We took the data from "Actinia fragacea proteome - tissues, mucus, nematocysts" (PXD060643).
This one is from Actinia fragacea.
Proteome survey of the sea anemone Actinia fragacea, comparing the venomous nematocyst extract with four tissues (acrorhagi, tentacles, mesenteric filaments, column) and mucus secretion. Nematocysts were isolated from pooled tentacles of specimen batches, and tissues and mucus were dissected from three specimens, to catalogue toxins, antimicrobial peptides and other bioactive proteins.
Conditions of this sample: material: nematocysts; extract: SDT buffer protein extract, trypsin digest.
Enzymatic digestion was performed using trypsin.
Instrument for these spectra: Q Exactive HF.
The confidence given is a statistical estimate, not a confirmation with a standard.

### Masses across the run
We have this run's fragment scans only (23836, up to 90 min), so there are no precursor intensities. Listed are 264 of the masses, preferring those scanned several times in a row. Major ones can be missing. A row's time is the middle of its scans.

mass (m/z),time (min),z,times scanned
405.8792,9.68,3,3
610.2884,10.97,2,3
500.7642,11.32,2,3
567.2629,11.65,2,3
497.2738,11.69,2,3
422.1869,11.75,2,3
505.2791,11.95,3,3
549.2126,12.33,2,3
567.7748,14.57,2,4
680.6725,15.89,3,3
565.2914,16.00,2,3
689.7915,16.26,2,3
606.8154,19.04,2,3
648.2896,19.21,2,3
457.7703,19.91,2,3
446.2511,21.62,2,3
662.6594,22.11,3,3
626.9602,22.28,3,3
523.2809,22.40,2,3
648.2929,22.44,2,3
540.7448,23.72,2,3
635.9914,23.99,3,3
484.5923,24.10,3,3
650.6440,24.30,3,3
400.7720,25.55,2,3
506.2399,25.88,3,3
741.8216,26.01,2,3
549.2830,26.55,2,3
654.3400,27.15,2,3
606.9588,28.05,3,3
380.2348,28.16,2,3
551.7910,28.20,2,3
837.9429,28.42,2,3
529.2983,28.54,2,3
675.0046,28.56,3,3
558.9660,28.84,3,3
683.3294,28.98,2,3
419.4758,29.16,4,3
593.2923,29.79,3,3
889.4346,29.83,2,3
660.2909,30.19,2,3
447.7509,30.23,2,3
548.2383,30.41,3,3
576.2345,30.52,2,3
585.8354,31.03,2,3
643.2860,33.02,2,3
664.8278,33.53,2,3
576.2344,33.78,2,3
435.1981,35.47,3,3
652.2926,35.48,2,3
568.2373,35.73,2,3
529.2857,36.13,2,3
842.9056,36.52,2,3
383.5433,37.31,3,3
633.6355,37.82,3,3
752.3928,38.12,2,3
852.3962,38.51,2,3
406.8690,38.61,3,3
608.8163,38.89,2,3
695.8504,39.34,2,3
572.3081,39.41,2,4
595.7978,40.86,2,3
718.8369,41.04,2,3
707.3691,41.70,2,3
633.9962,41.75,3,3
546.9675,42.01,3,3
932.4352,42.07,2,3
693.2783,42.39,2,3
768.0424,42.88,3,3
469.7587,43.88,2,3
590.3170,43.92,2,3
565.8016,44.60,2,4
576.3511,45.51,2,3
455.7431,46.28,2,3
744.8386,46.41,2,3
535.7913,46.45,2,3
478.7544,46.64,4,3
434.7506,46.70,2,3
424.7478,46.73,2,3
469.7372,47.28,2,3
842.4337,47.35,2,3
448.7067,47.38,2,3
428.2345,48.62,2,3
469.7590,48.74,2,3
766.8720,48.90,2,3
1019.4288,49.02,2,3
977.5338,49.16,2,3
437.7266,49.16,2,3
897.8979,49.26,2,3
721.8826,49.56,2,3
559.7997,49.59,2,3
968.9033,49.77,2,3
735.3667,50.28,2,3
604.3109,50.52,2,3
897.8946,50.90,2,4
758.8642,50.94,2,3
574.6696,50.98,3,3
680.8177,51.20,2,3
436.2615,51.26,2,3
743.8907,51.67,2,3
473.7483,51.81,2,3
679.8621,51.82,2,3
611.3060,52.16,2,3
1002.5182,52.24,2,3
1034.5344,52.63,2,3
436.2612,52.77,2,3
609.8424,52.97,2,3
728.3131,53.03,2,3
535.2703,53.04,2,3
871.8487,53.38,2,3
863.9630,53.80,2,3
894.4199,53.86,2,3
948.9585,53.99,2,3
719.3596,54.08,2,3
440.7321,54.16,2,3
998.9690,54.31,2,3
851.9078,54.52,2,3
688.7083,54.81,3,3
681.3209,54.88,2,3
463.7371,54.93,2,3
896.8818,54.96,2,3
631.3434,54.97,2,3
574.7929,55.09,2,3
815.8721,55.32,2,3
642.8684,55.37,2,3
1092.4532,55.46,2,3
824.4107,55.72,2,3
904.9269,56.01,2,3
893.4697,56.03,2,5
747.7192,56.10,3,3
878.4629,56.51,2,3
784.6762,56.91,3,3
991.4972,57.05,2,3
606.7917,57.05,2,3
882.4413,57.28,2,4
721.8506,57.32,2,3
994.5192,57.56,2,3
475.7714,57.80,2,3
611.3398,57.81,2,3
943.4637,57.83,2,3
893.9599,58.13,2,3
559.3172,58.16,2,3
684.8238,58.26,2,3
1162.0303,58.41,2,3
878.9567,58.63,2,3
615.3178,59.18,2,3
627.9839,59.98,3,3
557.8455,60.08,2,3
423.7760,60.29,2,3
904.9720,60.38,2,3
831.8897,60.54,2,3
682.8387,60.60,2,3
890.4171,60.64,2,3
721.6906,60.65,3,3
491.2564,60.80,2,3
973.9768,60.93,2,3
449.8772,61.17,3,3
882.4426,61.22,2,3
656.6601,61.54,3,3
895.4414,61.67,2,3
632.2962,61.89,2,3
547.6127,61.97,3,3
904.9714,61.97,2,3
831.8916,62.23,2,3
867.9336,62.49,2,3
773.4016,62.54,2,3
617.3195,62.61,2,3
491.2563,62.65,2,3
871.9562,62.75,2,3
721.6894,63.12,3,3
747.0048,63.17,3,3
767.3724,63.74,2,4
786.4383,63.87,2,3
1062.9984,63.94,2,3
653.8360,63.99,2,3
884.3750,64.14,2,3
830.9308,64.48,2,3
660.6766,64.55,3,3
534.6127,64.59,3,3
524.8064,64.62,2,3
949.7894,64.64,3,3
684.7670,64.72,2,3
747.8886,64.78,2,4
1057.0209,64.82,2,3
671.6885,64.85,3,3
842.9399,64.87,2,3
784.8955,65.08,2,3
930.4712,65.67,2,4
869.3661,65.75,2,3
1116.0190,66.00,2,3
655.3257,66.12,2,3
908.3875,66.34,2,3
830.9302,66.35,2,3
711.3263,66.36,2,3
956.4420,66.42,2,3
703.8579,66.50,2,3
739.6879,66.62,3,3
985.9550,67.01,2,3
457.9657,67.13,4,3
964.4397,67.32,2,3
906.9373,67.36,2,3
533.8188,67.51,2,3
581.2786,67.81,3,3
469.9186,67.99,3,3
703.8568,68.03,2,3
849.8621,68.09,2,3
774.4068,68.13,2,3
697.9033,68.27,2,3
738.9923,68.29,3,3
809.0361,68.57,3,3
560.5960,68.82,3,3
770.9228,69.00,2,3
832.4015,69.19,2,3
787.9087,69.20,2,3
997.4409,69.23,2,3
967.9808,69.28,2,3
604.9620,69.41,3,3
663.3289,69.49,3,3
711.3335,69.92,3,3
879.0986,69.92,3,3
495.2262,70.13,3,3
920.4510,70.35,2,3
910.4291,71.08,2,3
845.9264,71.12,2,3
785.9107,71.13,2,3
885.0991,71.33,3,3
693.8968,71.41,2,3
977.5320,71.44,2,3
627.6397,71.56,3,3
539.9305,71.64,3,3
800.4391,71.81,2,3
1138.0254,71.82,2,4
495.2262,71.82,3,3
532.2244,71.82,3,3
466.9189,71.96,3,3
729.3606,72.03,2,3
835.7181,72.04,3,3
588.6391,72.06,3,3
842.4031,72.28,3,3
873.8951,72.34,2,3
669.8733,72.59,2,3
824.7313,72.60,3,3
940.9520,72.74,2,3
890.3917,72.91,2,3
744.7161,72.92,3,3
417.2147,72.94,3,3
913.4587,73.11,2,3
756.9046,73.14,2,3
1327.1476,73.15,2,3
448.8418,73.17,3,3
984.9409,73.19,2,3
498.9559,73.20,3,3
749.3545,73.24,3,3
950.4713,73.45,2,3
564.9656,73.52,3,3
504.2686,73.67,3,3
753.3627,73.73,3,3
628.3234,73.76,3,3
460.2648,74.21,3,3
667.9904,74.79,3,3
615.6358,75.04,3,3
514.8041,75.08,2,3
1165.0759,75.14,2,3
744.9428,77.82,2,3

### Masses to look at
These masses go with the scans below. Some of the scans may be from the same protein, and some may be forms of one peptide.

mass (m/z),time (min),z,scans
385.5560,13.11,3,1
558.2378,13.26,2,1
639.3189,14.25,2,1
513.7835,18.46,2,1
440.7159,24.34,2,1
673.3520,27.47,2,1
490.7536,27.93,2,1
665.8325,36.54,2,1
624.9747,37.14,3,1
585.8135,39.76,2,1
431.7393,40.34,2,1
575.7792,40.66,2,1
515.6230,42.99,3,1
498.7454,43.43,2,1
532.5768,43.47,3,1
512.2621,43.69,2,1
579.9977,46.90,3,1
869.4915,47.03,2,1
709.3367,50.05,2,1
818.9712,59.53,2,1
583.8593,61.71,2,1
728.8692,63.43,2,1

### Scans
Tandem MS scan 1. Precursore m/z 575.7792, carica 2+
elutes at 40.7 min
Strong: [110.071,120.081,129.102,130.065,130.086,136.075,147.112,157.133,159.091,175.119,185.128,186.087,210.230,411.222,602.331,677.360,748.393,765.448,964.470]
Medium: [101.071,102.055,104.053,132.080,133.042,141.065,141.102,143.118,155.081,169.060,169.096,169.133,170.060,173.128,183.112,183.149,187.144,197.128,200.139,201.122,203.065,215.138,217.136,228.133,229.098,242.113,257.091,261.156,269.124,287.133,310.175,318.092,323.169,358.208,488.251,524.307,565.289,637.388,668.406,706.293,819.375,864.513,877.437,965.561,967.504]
Explained peaks:
ion	m/z
y1	175.119
y5	677.360
y6	748.393
y7	877.437
y8	964.470
y2-17	287.133
immonium E	102.055
immonium Y	136.075
immonium W	159.091
Suggested sequence: WSEAPLYER
Confidence: 0.99
Protein: LOW QUALITY PROTEIN: dynein beta chain, ciliary-like (LOC116291215, A0A6P8HER0, Actinia tenebrosa)
Likely interfering peptide: ANTVQLITYK (2+), giving y1 147.112, b2 186.087, y2 310.175, y3 411.222, y4 524.307, y5 637.388, y6 765.448, y7 864.513, y8 965.561

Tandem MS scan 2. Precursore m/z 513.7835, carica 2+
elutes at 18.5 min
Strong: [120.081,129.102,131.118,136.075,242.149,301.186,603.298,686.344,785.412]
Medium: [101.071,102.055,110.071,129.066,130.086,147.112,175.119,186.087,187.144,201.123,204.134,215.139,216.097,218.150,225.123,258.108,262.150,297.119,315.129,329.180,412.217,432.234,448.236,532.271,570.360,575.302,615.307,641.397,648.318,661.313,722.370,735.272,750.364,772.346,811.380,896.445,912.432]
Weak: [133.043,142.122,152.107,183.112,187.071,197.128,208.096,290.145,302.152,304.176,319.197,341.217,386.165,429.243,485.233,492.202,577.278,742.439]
Explained peaks:
ion	m/z
y1	147.112
y2	204.134
y3	301.186
y4	429.243
y6	615.307
y7	686.344
y8	785.412
b2	242.149
b3	341.217
y1-18	129.102
y1-17	130.086
y4-17	412.217
y9-17	896.445
y9-18^2	448.236
b2-17	225.123
internal AGE	258.108
internal GEQ-18	297.119
internal GEQ	315.129
internal AGEQ	386.165
immonium Q	101.071
immonium E	102.055
Suggested sequence: LQVAGEQPGK
Confidence: 0.99
Protein: Calcium-binding mitochondrial carrier protein Aralar1-like (LOC116308297, A0A6P8J4E0, Actinia tenebrosa)

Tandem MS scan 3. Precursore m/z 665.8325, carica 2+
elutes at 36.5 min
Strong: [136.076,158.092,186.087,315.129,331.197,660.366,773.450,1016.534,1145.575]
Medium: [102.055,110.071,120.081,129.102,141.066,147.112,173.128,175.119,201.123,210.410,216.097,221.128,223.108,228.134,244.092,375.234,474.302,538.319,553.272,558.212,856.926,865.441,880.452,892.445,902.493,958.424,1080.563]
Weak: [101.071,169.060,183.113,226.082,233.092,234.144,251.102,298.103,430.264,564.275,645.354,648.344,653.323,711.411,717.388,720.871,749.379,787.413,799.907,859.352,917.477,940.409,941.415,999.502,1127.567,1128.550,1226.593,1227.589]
Explained peaks:
ion	m/z
y1	147.112
y5	653.323
y7	880.452
y9	1080.563
b2	251.102
y1-18	129.102
y6-17	749.379
b2-18	233.092
a2	223.108
immonium Q	101.071
immonium Y	136.076
Suggested sequence: YSSLNLNQTYK
Confidence: 0.60
Could also be: something unlisted [0.40]
Protein: Protein PRRC2C-like (LOC116297697, A0A6P8IAU6, Actinia tenebrosa), if the peptide is right

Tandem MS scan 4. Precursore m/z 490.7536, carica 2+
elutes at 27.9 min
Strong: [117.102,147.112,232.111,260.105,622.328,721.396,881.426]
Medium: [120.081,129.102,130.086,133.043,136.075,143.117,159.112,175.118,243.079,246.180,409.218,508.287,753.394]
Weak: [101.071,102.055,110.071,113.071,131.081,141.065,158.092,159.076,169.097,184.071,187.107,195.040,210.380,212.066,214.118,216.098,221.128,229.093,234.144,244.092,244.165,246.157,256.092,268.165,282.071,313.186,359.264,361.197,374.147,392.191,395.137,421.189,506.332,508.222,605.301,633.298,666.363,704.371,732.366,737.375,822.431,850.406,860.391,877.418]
Explained peaks:
ion	m/z
y1	175.118
y2	246.157
y3	409.218
y4	508.287
y5	622.328
y6	721.396
y7	881.426
b2	260.105
y1-17	158.092
y3-17	392.191
y5-17	605.301
y6-17	704.371
a2	232.111
internal VN	214.118
internal VNV	313.186
internal C(+57.02)VN	374.147
immonium C(cam)	133.043
immonium Y	136.075
Suggested sequence: VC(+57.02)VNVYAR
Confidence: 0.99
Protein: Uncharacterized protein LOC116303202 (LOC116303202, A0A6P8INZ5, Actinia tenebrosa)

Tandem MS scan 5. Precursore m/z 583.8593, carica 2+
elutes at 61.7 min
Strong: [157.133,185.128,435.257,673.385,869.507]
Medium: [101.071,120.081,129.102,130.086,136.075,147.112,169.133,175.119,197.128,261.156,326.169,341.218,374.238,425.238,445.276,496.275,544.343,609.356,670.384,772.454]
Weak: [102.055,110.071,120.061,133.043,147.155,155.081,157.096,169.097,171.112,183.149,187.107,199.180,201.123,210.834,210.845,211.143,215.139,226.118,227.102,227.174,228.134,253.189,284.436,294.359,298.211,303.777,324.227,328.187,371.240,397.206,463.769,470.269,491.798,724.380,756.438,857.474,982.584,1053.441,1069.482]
Explained peaks:
ion	m/z
y1	147.112
y2	261.156
y3	374.238
y4	445.276
y5	544.343
y6	673.385
y7	772.454
y8	869.507
y8^2	435.257
y9	982.584
y9^2	491.798
b2	185.128
b3	298.211
y1-18	129.102
y1-17	130.086
y6-18^2	328.187
a2	157.133
internal PV-28	169.133
internal VA	171.112
internal LP-28	183.149
internal PV	197.128
internal LL-28	199.180
internal LP	211.143
internal LL	227.174
internal LN	228.134
internal LLP	324.227
internal PVE	326.169
internal PVEV	425.238
internal PVEVA	496.275
internal PVEVAL	609.356
immonium E	102.055
Suggested sequence: ALLPVEVALNK
Confidence: 0.99
Protein: Transient receptor potential cation channel subfamily A member 1-like (LOC116295203, A0A6P8HTR2, Actinia tenebrosa)

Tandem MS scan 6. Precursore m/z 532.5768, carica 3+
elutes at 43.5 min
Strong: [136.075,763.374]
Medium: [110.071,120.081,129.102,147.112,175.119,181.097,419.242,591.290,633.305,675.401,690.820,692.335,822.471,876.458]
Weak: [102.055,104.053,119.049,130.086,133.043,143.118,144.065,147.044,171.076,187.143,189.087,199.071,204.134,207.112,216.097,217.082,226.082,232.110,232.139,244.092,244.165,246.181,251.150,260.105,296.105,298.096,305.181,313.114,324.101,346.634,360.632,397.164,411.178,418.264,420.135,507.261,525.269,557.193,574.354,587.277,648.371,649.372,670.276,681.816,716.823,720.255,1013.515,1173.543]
Explained peaks:
ion	m/z
y1	175.119
y3	419.242
y5	591.290
y6	692.335
y7	763.374
y8	876.458
y9	1013.515
y9^2	507.261
y10	1173.543
y10^2	587.277
y12^2	716.823
b2	324.101
b5	720.255
b5^2	360.632
a2	296.105
internal C(+57.02)V-28	232.110
internal HL	251.150
internal C(+57.02)V	260.105
internal C(+57.02)H	298.096
internal VC(+57.02)H	397.164
internal C(+57.02)HL	411.178
internal C(+57.02)VC(+57.02)	420.135
internal C(+57.02)VC(+57.02)H	557.193
immonium M	104.053
immonium H	110.071
immonium C(cam)	133.043
immonium Y	136.075
Suggested sequence: YC(+57.02)VC(+57.02)HLATGDMLR
Confidence: 0.99
Protein: Adenylate kinase (LOC116301898, A0A6P8IJK9, Actinia tenebrosa)
Likely interfering peptide: NEFTGVLTGK (2+), giving y1 147.112, y2 204.134, b2 244.092, y3 305.181, y4 418.264, y6 574.354, y7 675.401, y8 822.471

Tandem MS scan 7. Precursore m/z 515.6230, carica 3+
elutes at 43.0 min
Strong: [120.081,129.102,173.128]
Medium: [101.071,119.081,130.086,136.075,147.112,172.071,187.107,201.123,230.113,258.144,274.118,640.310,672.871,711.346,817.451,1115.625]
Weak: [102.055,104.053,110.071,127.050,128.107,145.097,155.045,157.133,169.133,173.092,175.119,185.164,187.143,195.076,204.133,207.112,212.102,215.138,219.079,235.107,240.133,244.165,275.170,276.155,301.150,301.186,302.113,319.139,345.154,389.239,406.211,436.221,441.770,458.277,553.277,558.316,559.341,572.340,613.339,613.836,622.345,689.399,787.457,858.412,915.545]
Explained peaks:
ion	m/z
y1	147.112
y2	276.155
y3	389.239
y5	559.341
y7	787.457
y8	915.545
y8^2	458.277
y10	1115.625
y10^2	558.316
y11^2	622.345
y12^2	672.871
b2	201.123
y1-18	129.102
y1-17	130.086
y2-18	258.144
y11-18^2	613.339
y11-17^2	613.836
a2	173.128
internal TQA	301.150
immonium Q	101.071
immonium E	102.055
Suggested sequence: TVTQAEKLDGLLEK
Confidence: 0.99
Protein: Adenylate kinase (LOC116301898, A0A6P8IJK9, Actinia tenebrosa)
Likely interfering peptide: GNFASFMQK (2+), giving b2 172.071, y2 275.170, b3 319.139, y3 406.211, y4 553.277, y5 640.310, y6 711.346, y7 858.412

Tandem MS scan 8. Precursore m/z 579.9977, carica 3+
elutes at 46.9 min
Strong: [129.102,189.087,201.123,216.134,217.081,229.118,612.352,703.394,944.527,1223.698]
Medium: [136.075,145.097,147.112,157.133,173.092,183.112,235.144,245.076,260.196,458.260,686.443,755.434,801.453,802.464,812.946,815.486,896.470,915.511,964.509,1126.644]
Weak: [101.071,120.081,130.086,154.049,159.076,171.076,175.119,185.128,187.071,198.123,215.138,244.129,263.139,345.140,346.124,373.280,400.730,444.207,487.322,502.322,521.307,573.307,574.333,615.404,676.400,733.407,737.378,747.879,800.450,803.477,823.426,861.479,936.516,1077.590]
Explained peaks:
ion	m/z
y1	147.112
y2	260.196
y4	487.322
y6	703.394
y7	802.464
y10	1126.644
y11	1223.698
y11^2	612.352
y12^2	676.400
y14^2	755.434
y15^2	812.946
b2	229.118
b8	823.426
b9	936.516
y1-18	129.102
y1-17	130.086
a2	201.123
internal TDQ	345.140
internal VTDQ	444.207
internal PPNLV	521.307
immonium Q	101.071
Suggested sequence: IDASKPPNLVTDQVLK
Confidence: 0.99
Protein: Adenylate kinase (LOC116301898, A0A6P8IJK9, Actinia tenebrosa)

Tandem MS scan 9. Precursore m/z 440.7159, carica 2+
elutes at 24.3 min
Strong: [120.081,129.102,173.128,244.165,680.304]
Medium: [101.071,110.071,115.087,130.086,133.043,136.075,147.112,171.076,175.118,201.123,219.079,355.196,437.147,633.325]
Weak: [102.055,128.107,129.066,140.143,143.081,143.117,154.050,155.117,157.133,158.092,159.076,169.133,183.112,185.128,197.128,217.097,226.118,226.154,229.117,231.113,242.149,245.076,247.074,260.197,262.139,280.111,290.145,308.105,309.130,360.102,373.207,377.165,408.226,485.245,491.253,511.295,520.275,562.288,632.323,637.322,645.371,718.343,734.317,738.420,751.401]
Explained peaks:
ion	m/z
y1	147.112
y2	244.165
y3	373.207
y4	520.275
y5	680.304
b2	201.123
b6	734.317
y1-18	129.102
y1-17	130.086
y2-18	226.154
y3-18	355.196
b2-18	183.112
a2	173.128
internal C(+57.02)F-28	280.111
internal C(+57.02)F	308.105
internal C(+57.02)FE	437.147
immonium E	102.055
immonium F	120.081
immonium C(cam)	133.043
Suggested sequence: TVC(+57.02)FEPK
Confidence: 0.99
Protein: Uncharacterized protein LOC116303202 (LOC116303202, A0A6P8INZ5, Actinia tenebrosa)

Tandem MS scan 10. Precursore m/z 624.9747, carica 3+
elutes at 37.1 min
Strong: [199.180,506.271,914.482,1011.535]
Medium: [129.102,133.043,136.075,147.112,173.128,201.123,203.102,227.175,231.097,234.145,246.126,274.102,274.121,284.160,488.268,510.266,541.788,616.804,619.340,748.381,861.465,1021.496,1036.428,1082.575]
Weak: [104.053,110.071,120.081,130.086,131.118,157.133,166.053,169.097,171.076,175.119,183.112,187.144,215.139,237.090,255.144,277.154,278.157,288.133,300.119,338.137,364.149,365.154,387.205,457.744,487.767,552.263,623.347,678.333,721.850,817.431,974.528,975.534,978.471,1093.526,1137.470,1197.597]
Explained peaks:
ion	m/z
y1	175.119
y4	510.266
y5	623.347
y7	817.431
y8	914.482
y8^2	457.744
y9	1011.535
y9^2	506.271
y10	1082.575
y10^2	541.788
y11	1197.597
y13^2	678.333
y14^2	721.850
b2	201.123
b2-18	183.112
b3-18	284.160
a2	173.128
internal AP	169.097
internal TE-28	203.102
internal TE	231.097
internal SAD	274.102
immonium H	110.071
immonium F	120.081
Suggested sequence: LSTESSADAPPGHIFSTR
Confidence: 0.99
Protein: Protein mono-ADP-ribosyltransferase PARP12-like (LOC116300153, A0A6P8I9U6, Actinia tenebrosa)

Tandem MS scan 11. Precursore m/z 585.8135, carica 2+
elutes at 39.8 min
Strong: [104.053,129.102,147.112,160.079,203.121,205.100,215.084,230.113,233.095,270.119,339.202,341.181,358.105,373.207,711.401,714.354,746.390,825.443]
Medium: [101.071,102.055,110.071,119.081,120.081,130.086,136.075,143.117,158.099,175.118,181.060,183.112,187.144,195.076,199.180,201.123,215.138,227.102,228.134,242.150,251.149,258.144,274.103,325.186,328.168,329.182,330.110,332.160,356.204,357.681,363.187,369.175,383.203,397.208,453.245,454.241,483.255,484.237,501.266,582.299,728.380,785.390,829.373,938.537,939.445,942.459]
Explained peaks:
ion	m/z
y1	147.112
y3	373.207
y4	501.266
y6	711.401
y6^2	356.204
y7	825.443
b2	233.095
y1-18	129.102
y1-17	130.086
y2-18	258.144
y4-18	483.255
y4-17	484.237
b2-18	215.084
b3-18	328.168
a2	205.100
internal LNP	325.186
internal TLN	329.182
internal PIQ	339.202
internal NPIQ	453.245
immonium Q	101.071
immonium E	102.055
immonium M	104.053
Suggested sequence: MTLNPIQPEK
Confidence: 0.99
Protein: Calcium-binding mitochondrial carrier protein Aralar1-like (LOC116308297, A0A6P8J4E0, Actinia tenebrosa)

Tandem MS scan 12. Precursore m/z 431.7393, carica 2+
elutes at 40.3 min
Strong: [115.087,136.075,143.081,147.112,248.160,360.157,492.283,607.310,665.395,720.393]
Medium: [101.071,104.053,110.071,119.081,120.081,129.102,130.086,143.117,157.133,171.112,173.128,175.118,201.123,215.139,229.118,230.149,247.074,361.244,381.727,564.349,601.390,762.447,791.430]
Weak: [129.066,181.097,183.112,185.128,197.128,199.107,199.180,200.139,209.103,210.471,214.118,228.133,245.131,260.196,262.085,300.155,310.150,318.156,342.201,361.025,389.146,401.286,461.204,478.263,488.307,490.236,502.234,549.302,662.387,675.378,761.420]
Explained peaks:
ion	m/z
y1	147.112
y2	248.160
y3	361.244
y4	492.283
y5	607.310
y6	720.393
y7	791.430
b2	143.081
b5	502.234
y1-18	129.102
y1-17	130.086
y2-18	230.149
a2	115.087
internal AL-28	157.133
internal AL	185.128
internal LT-18	197.128
internal LD-28	201.123
internal LT	215.139
internal LD	229.118
internal ML	245.131
internal DM	247.074
internal ALD	300.155
internal LDM	360.157
internal DMLT	461.204
immonium M	104.053
Suggested sequence: AALDMLTK
Confidence: 0.99
Protein: D-erythrulose reductase-like (LOC116308642, A0A6P8J5K9, Actinia tenebrosa)

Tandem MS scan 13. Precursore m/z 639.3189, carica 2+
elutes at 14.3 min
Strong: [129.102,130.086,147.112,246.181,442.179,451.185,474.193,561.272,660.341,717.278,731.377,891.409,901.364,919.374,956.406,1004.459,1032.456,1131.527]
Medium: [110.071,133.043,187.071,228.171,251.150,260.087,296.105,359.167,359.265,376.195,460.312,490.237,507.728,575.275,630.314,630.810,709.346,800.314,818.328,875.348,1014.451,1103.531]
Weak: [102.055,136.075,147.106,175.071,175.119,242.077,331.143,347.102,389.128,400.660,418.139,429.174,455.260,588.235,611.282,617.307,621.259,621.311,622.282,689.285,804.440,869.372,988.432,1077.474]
Explained peaks:
ion	m/z
y1	147.112
y2	246.181
y3	359.265
y4	460.312
y7	804.440
y10^2	561.272
b3	359.167
b4	474.193
b5	588.235
b6	717.278
b7	818.328
b8	919.374
b9	1032.456
b10	1131.527
y1-18	129.102
y1-17	130.086
y2-18	228.171
b7-18	800.314
b7-18^2	400.660
b8-18	901.364
b8-18^2	451.185
b9-18	1014.451
b9-18^2	507.728
a6	689.285
a9	1004.459
a10	1103.531
p-18^2	630.314
p-17^2	630.810
immonium E	102.055
Suggested sequence: RSDDNETTLVK
Confidence: 0.99
Protein: Adenylate kinase (LOC116301898, A0A6P8IJK9, Actinia tenebrosa)

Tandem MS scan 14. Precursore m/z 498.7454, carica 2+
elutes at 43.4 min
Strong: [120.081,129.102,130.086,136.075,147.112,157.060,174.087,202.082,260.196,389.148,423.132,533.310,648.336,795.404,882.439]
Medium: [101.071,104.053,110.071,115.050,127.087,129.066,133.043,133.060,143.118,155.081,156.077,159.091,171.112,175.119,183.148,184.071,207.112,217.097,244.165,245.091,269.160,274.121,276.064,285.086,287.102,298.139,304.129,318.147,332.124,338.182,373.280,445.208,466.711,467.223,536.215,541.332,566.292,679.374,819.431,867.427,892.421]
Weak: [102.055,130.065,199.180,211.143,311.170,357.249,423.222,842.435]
Explained peaks:
ion	m/z
y1	147.112
y2	260.196
y3	373.280
y4	533.310
y5	648.336
y6	795.404
y7	882.439
b2	202.082
y1-18	129.102
y1-17	130.086
b2-18	184.071
b3-17	332.124
a2	174.087
internal C(+57.02)L	274.121
internal DC(+57.02)	276.064
internal DC(+57.02)L	389.148
internal FDC(+57.02)	423.132
internal FDC(+57.02)L	536.215
immonium F	120.081
immonium C(cam)	133.043
Suggested sequence: NSFDC(+57.02)LIK
Confidence: 0.99
Protein: Calcium-binding mitochondrial carrier protein Aralar1-like (LOC116308297, A0A6P8J4E0, Actinia tenebrosa)
Likely interfering peptide: LGM(+15.99)IVEYR (2+), giving b2 171.112, y1 175.119, b3 318.147, y2 338.182, y3 467.223, y4 566.292, y5 679.374

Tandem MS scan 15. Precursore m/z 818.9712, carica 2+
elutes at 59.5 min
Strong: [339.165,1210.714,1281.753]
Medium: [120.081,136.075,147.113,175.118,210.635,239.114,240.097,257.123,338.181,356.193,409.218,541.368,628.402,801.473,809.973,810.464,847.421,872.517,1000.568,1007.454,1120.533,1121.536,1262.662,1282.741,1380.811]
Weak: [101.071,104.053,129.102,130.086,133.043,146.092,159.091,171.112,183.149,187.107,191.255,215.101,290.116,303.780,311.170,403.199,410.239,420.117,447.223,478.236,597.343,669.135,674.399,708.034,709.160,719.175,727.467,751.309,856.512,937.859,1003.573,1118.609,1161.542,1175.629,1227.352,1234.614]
Explained peaks:
ion	m/z
y1	175.118
y7	801.473
y8	872.517
y9	1000.568
y11	1210.714
y12	1281.753
y13	1380.811
b2	257.123
b3	356.193
y11-17^2	597.343
b2-18	239.114
b2-17	240.097
b3-18	338.181
b3-17	339.165
b4-18	409.218
a1	101.071
p-18^2	809.973
p-17^2	810.464
internal VA	171.112
internal APLQ	410.239
Suggested sequence: QQVAPLQATEVAIIR
Confidence: 0.99
Protein: LOW QUALITY PROTEIN: dynein beta chain, ciliary-like (LOC116291215, A0A6P8HER0, Actinia tenebrosa)

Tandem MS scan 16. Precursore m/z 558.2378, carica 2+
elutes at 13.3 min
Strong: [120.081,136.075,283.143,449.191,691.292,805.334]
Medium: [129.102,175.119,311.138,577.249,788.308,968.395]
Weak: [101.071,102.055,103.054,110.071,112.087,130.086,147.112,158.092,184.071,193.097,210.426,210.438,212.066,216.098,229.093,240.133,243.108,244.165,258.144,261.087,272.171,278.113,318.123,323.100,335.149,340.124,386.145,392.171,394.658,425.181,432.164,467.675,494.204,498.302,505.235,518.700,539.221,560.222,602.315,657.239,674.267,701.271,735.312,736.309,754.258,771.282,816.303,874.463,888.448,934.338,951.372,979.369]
Explained peaks:
ion	m/z
y1	175.119
y2	335.149
y3	392.171
y4	449.191
y5	577.249
y6	691.292
y7	805.334
y8	968.395
b2	311.138
b3	425.181
b4	539.221
y1-17	158.092
y2-17	318.123
y4-17	432.164
y5-17	560.222
y6-17	674.267
y7-17	788.308
y7-17^2	394.658
y8-17	951.372
a2	283.143
internal NN	229.093
internal NQ	243.108
internal YN	278.113
immonium Q	101.071
immonium R-17	112.087
immonium F	120.081
immonium Y	136.075
Suggested sequence: FYNNQGGC(+57.02)R
Confidence: 0.99
Protein: Protein mono-ADP-ribosyltransferase PARP12-like (LOC116300153, A0A6P8I9U6, Actinia tenebrosa)

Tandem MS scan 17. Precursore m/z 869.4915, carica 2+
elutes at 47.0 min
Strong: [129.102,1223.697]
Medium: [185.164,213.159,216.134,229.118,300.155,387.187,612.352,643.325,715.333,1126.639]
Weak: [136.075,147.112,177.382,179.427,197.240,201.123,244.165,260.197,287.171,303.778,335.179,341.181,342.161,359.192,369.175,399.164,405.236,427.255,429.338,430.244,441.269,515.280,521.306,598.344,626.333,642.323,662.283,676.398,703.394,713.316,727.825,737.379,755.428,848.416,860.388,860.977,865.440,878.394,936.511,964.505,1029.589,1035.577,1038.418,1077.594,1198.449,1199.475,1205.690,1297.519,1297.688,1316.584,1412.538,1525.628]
Same neutral mass as scan 8, at another charge and at about the same time. Recurring here: that scan's y1, y2, y6, y10, y11, y11^2, y12^2 and y14^2.
Explained peaks:
ion	m/z
y1	147.112
y2	260.197
y6	703.394
y9	1029.589
y10	1126.639
y11	1223.697
y11^2	612.352
y12^2	676.398
y14^2	755.428
b2	229.118
b3	300.155
b4	387.187
b5	515.280
b9	936.511
b10	1035.577
b12^2	626.333
y1-18	129.102
y11-18	1205.690
b4-18	369.175
a2	201.123
a4	359.192
p-17^2	860.977
internal LV-28	185.164
internal LV	213.159
internal SK	216.134
internal ASK	287.171
internal PPNLV	521.306
Suggested sequence: IDASKPPNLVTDQVLK
Confidence: 0.99
Protein: Adenylate kinase (LOC116301898, A0A6P8IJK9, Actinia tenebrosa)

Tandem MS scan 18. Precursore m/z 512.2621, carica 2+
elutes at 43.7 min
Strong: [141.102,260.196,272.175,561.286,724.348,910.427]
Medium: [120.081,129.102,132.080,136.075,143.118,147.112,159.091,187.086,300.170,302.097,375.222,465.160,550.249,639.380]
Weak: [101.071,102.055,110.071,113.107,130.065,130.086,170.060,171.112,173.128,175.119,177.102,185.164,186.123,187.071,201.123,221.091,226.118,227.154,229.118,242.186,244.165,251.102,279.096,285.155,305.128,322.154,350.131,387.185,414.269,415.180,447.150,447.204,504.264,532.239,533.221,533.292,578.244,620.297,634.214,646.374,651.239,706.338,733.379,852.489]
Explained peaks:
ion	m/z
y1	147.112
y2	260.196
y3	375.222
y4	504.264
y5	561.286
y6	724.348
y7	910.427
b2	300.170
y1-18	129.102
y1-17	130.086
y2-18	242.186
y6-18	706.338
y7-17^2	447.204
a2	272.175
internal GE	187.071
internal DL-28	201.123
internal YG	221.091
internal DL	229.118
internal GED	302.097
internal YGE	350.131
internal GEDL	415.180
internal YGED	465.160
immonium E	102.055
immonium Y	136.075
immonium W	159.091
Suggested sequence: IWYGEDLK
Confidence: 0.99
Protein: Uncharacterized protein LOC116303202 (LOC116303202, A0A6P8INZ5, Actinia tenebrosa)
Likely interfering peptide: GLNVPQLGPK (2+), giving b2 171.112, y2 244.165, b3 285.155, y4 414.269, y6 639.380, y8 852.489

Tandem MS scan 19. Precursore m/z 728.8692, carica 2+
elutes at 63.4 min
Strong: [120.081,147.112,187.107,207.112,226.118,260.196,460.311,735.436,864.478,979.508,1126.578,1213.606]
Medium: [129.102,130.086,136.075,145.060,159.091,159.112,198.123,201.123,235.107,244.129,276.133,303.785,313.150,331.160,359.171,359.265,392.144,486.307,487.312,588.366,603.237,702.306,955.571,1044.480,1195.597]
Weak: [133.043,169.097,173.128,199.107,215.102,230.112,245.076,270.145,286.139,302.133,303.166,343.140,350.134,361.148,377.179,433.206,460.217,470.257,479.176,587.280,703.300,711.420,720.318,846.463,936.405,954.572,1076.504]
Explained peaks:
ion	m/z
y1	147.112
y2	260.196
y3	359.265
y4	460.311
y5	588.366
y6	735.436
y7	864.478
y8	979.508
y9	1126.578
y10	1213.606
b2	145.060
b3	244.129
b4	331.160
y1-18	129.102
y1-17	130.086
y7-18	846.463
y10-18	1195.597
b3-18	226.118
b4-18	313.150
b5-18	460.217
a4	303.166
internal SV-28	159.112
internal SV-18	169.097
internal TV-28	173.128
internal SV	187.107
internal TV	201.123
internal SF-28	207.112
internal QT	230.112
internal SF	235.107
internal DE	245.076
internal FQ	276.133
internal SFD	350.134
internal FQT-18	359.171
internal FQT	377.179
internal FDE	392.144
internal SFDE	479.176
immonium F	120.081
Suggested sequence: GSVSFDEFQTVIK
Confidence: 0.99
Protein: Calcium-binding mitochondrial carrier protein Aralar1-like (LOC116308297, A0A6P8J4E0, Actinia tenebrosa)

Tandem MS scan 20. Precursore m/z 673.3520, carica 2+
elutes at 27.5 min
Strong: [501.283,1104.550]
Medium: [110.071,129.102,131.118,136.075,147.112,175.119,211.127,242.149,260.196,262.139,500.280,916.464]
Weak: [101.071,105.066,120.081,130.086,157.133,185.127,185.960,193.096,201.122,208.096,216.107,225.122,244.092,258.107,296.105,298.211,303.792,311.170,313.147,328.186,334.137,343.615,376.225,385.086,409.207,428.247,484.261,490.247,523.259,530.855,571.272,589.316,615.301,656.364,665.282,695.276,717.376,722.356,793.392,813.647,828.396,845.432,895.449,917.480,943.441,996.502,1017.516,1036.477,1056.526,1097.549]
Explained peaks:
ion	m/z
y1	147.112
y2	260.196
y4	490.247
y5	589.316
y6	717.376
y7	845.432
y8	916.464
y9	1017.516
y10	1104.550
b2	242.149
y1-18	129.102
y1-17	130.086
b2-17	225.122
b3-18	311.170
immonium Q	101.071
Suggested sequence: LQSTAQQVDDLK
Confidence: 0.99
Protein: LOW QUALITY PROTEIN: dynein beta chain, ciliary-like (LOC116291215, A0A6P8HER0, Actinia tenebrosa)
Likely interfering peptide: TPLNEAQANYAR (2+), giving y1 175.119, y4 523.259, y6 722.356, y7 793.392, y9 1036.477

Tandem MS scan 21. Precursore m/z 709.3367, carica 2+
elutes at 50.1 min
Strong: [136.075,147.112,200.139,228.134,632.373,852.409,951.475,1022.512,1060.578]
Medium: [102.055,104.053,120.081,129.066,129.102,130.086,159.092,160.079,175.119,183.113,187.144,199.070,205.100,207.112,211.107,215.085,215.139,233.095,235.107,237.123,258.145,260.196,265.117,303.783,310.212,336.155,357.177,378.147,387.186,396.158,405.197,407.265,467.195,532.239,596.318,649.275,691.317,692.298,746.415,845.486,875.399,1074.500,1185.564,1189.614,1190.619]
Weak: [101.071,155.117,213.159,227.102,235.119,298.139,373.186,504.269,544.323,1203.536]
Explained peaks:
ion	m/z
y1	147.112
y3	405.197
y4	504.269
y7	852.409
y8	951.475
y9	1022.512
b2	233.095
b3	396.158
b4	467.195
y1-18	129.102
y1-17	130.086
y2-18	258.145
y3-18	387.186
b2-18	215.085
b3-18	378.147
a2	205.100
internal TYA	336.155
immonium E	102.055
immonium M	104.053
immonium F	120.081
immonium Y	136.075
Suggested sequence: MTYAVSNFVEEK
Confidence: 0.99
Protein: LOW QUALITY PROTEIN: dynein beta chain, ciliary-like (LOC116291215, A0A6P8HER0, Actinia tenebrosa)
Likely interfering peptide: NLESQVNPQFLK (2+), giving b2 228.134, y2 260.196, b3 357.177, y3 407.265, y5 632.373, y6 746.415, y7 845.486, y9 1060.578, y10 1189.614

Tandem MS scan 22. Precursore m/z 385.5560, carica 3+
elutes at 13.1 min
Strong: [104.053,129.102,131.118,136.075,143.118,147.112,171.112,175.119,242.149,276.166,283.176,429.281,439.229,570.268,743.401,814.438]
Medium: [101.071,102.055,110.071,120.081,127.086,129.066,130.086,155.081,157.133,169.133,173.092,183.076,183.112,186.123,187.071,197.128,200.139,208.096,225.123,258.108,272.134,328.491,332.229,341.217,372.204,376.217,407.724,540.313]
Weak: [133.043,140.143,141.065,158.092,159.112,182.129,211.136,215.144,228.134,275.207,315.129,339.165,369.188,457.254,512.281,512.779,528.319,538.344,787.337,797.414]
Against scan 2, this peptide measures about 128.09 Da heavier. Recurring here: scan 2's b2, b3 and y1. Moved by the same mass: scan 2's y2 to 332.229 (y3 here), y3 to 429.281 (y4 here), y6 to 743.401 (y7 here), y7 to 814.438 (y8 here).
Explained peaks:
ion	m/z
y1	147.112
y2	275.207
y3	332.229
y4	429.281
y4^2	215.144
y7	743.401
y7^2	372.204
y8	814.438
y8^2	407.724
y9^2	457.254
b2	242.149
b3	341.217
y1-18	129.102
y1-17	130.086
y5-17	540.313
y8-17	797.414
y10-18^2	512.281
y10-17^2	512.779
b2-17	225.123
internal VAG	228.134
internal AGE	258.108
internal PGK	283.176
internal GEQ	315.129
immonium Q	101.071
immonium E	102.055
Suggested sequence: LQVAGEQPGKK
Confidence: 0.99
Protein: Calcium-binding mitochondrial carrier protein Aralar1-like (LOC116308297, A0A6P8J4E0, Actinia tenebrosa)

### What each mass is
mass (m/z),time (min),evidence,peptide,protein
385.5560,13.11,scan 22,LQVAGEQPGKK,Calcium-binding mitochondrial carrier protein Aralar1-like (A0A6P8J4E0)
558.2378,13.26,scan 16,FYNNQGGC(+57.02)R,Protein mono-ADP-ribosyltransferase PARP12-like (A0A6P8I9U6)
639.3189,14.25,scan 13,RSDDNETTLVK,Adenylate kinase (A0A6P8IJK9)
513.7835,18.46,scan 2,LQVAGEQPGK,Calcium-binding mitochondrial carrier protein Aralar1-like (A0A6P8J4E0)
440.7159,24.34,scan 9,TVC(+57.02)FEPK,Uncharacterized protein LOC116303202 (A0A6P8INZ5)
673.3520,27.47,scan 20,LQSTAQQVDDLK,"LOW QUALITY PROTEIN: dynein beta chain, ciliary-like (A0A6P8HER0)"
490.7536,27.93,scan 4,VC(+57.02)VNVYAR,Uncharacterized protein LOC116303202 (A0A6P8INZ5)
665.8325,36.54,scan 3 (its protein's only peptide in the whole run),YSSLNLNQTYK (uncertain),"Protein PRRC2C-like (A0A6P8IAU6), if the peptide is right (rests on one peptide)"
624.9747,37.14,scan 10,LSTESSADAPPGHIFSTR,Protein mono-ADP-ribosyltransferase PARP12-like (A0A6P8I9U6)
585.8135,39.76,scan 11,MTLNPIQPEK,Calcium-binding mitochondrial carrier protein Aralar1-like (A0A6P8J4E0)
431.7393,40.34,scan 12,AALDMLTK,D-erythrulose reductase-like (A0A6P8J5K9)
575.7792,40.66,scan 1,WSEAPLYER,"LOW QUALITY PROTEIN: dynein beta chain, ciliary-like (A0A6P8HER0)"
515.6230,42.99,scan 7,TVTQAEKLDGLLEK,Adenylate kinase (A0A6P8IJK9)
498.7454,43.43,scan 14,NSFDC(+57.02)LIK,Calcium-binding mitochondrial carrier protein Aralar1-like (A0A6P8J4E0)
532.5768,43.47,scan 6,YC(+57.02)VC(+57.02)HLATGDMLR,Adenylate kinase (A0A6P8IJK9)
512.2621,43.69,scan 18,IWYGEDLK,Uncharacterized protein LOC116303202 (A0A6P8INZ5)
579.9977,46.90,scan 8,IDASKPPNLVTDQVLK,Adenylate kinase (A0A6P8IJK9)
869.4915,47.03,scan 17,IDASKPPNLVTDQVLK,Adenylate kinase (A0A6P8IJK9)
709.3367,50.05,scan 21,MTYAVSNFVEEK,"LOW QUALITY PROTEIN: dynein beta chain, ciliary-like (A0A6P8HER0)"
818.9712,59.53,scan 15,QQVAPLQATEVAIIR,"LOW QUALITY PROTEIN: dynein beta chain, ciliary-like (A0A6P8HER0)"
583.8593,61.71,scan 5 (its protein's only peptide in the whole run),ALLPVEVALNK,Transient receptor potential cation channel subfamily A member 1-like (A0A6P8HTR2) (rests on one peptide)
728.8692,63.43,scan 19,GSVSFDEFQTVIK,Calcium-binding mitochondrial carrier protein Aralar1-like (A0A6P8J4E0)

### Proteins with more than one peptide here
- Scans 1, 15, 20 and 21: 4 peptides of LOW QUALITY PROTEIN: dynein beta chain, ciliary-like (LOC116291215, A0A6P8HER0, Actinia tenebrosa). These scans cover residues 792-800, 1182-1196, 3047-3058 and 3832-3843 of its 4456 residues.
- Scans 2, 11, 14, 19 and 22: 5 peptides of Calcium-binding mitochondrial carrier protein Aralar1-like (LOC116308297, A0A6P8J4E0, Actinia tenebrosa). These scans cover residues 130-142, 397-404, 480-490 and 628-637 of its 637 residues.
- Scans 4, 9 and 18: 3 peptides of Uncharacterized protein LOC116303202 (LOC116303202, A0A6P8INZ5, Actinia tenebrosa). These scans cover residues 51-57, 169-176 and 187-194 of its 197 residues.
- Scans 6, 7, 8, 13 and 17: 4 peptides of Adenylate kinase (LOC116301898, A0A6P8IJK9, Actinia tenebrosa). These scans cover residues 63-75, 128-141, 199-209 and 234-249 of its 263 residues.
- Scans 10 and 16: 2 peptides of Protein mono-ADP-ribosyltransferase PARP12-like (LOC116300153, A0A6P8I9U6, Actinia tenebrosa). These scans cover residues 169-177 and 376-393 of its 703 residues.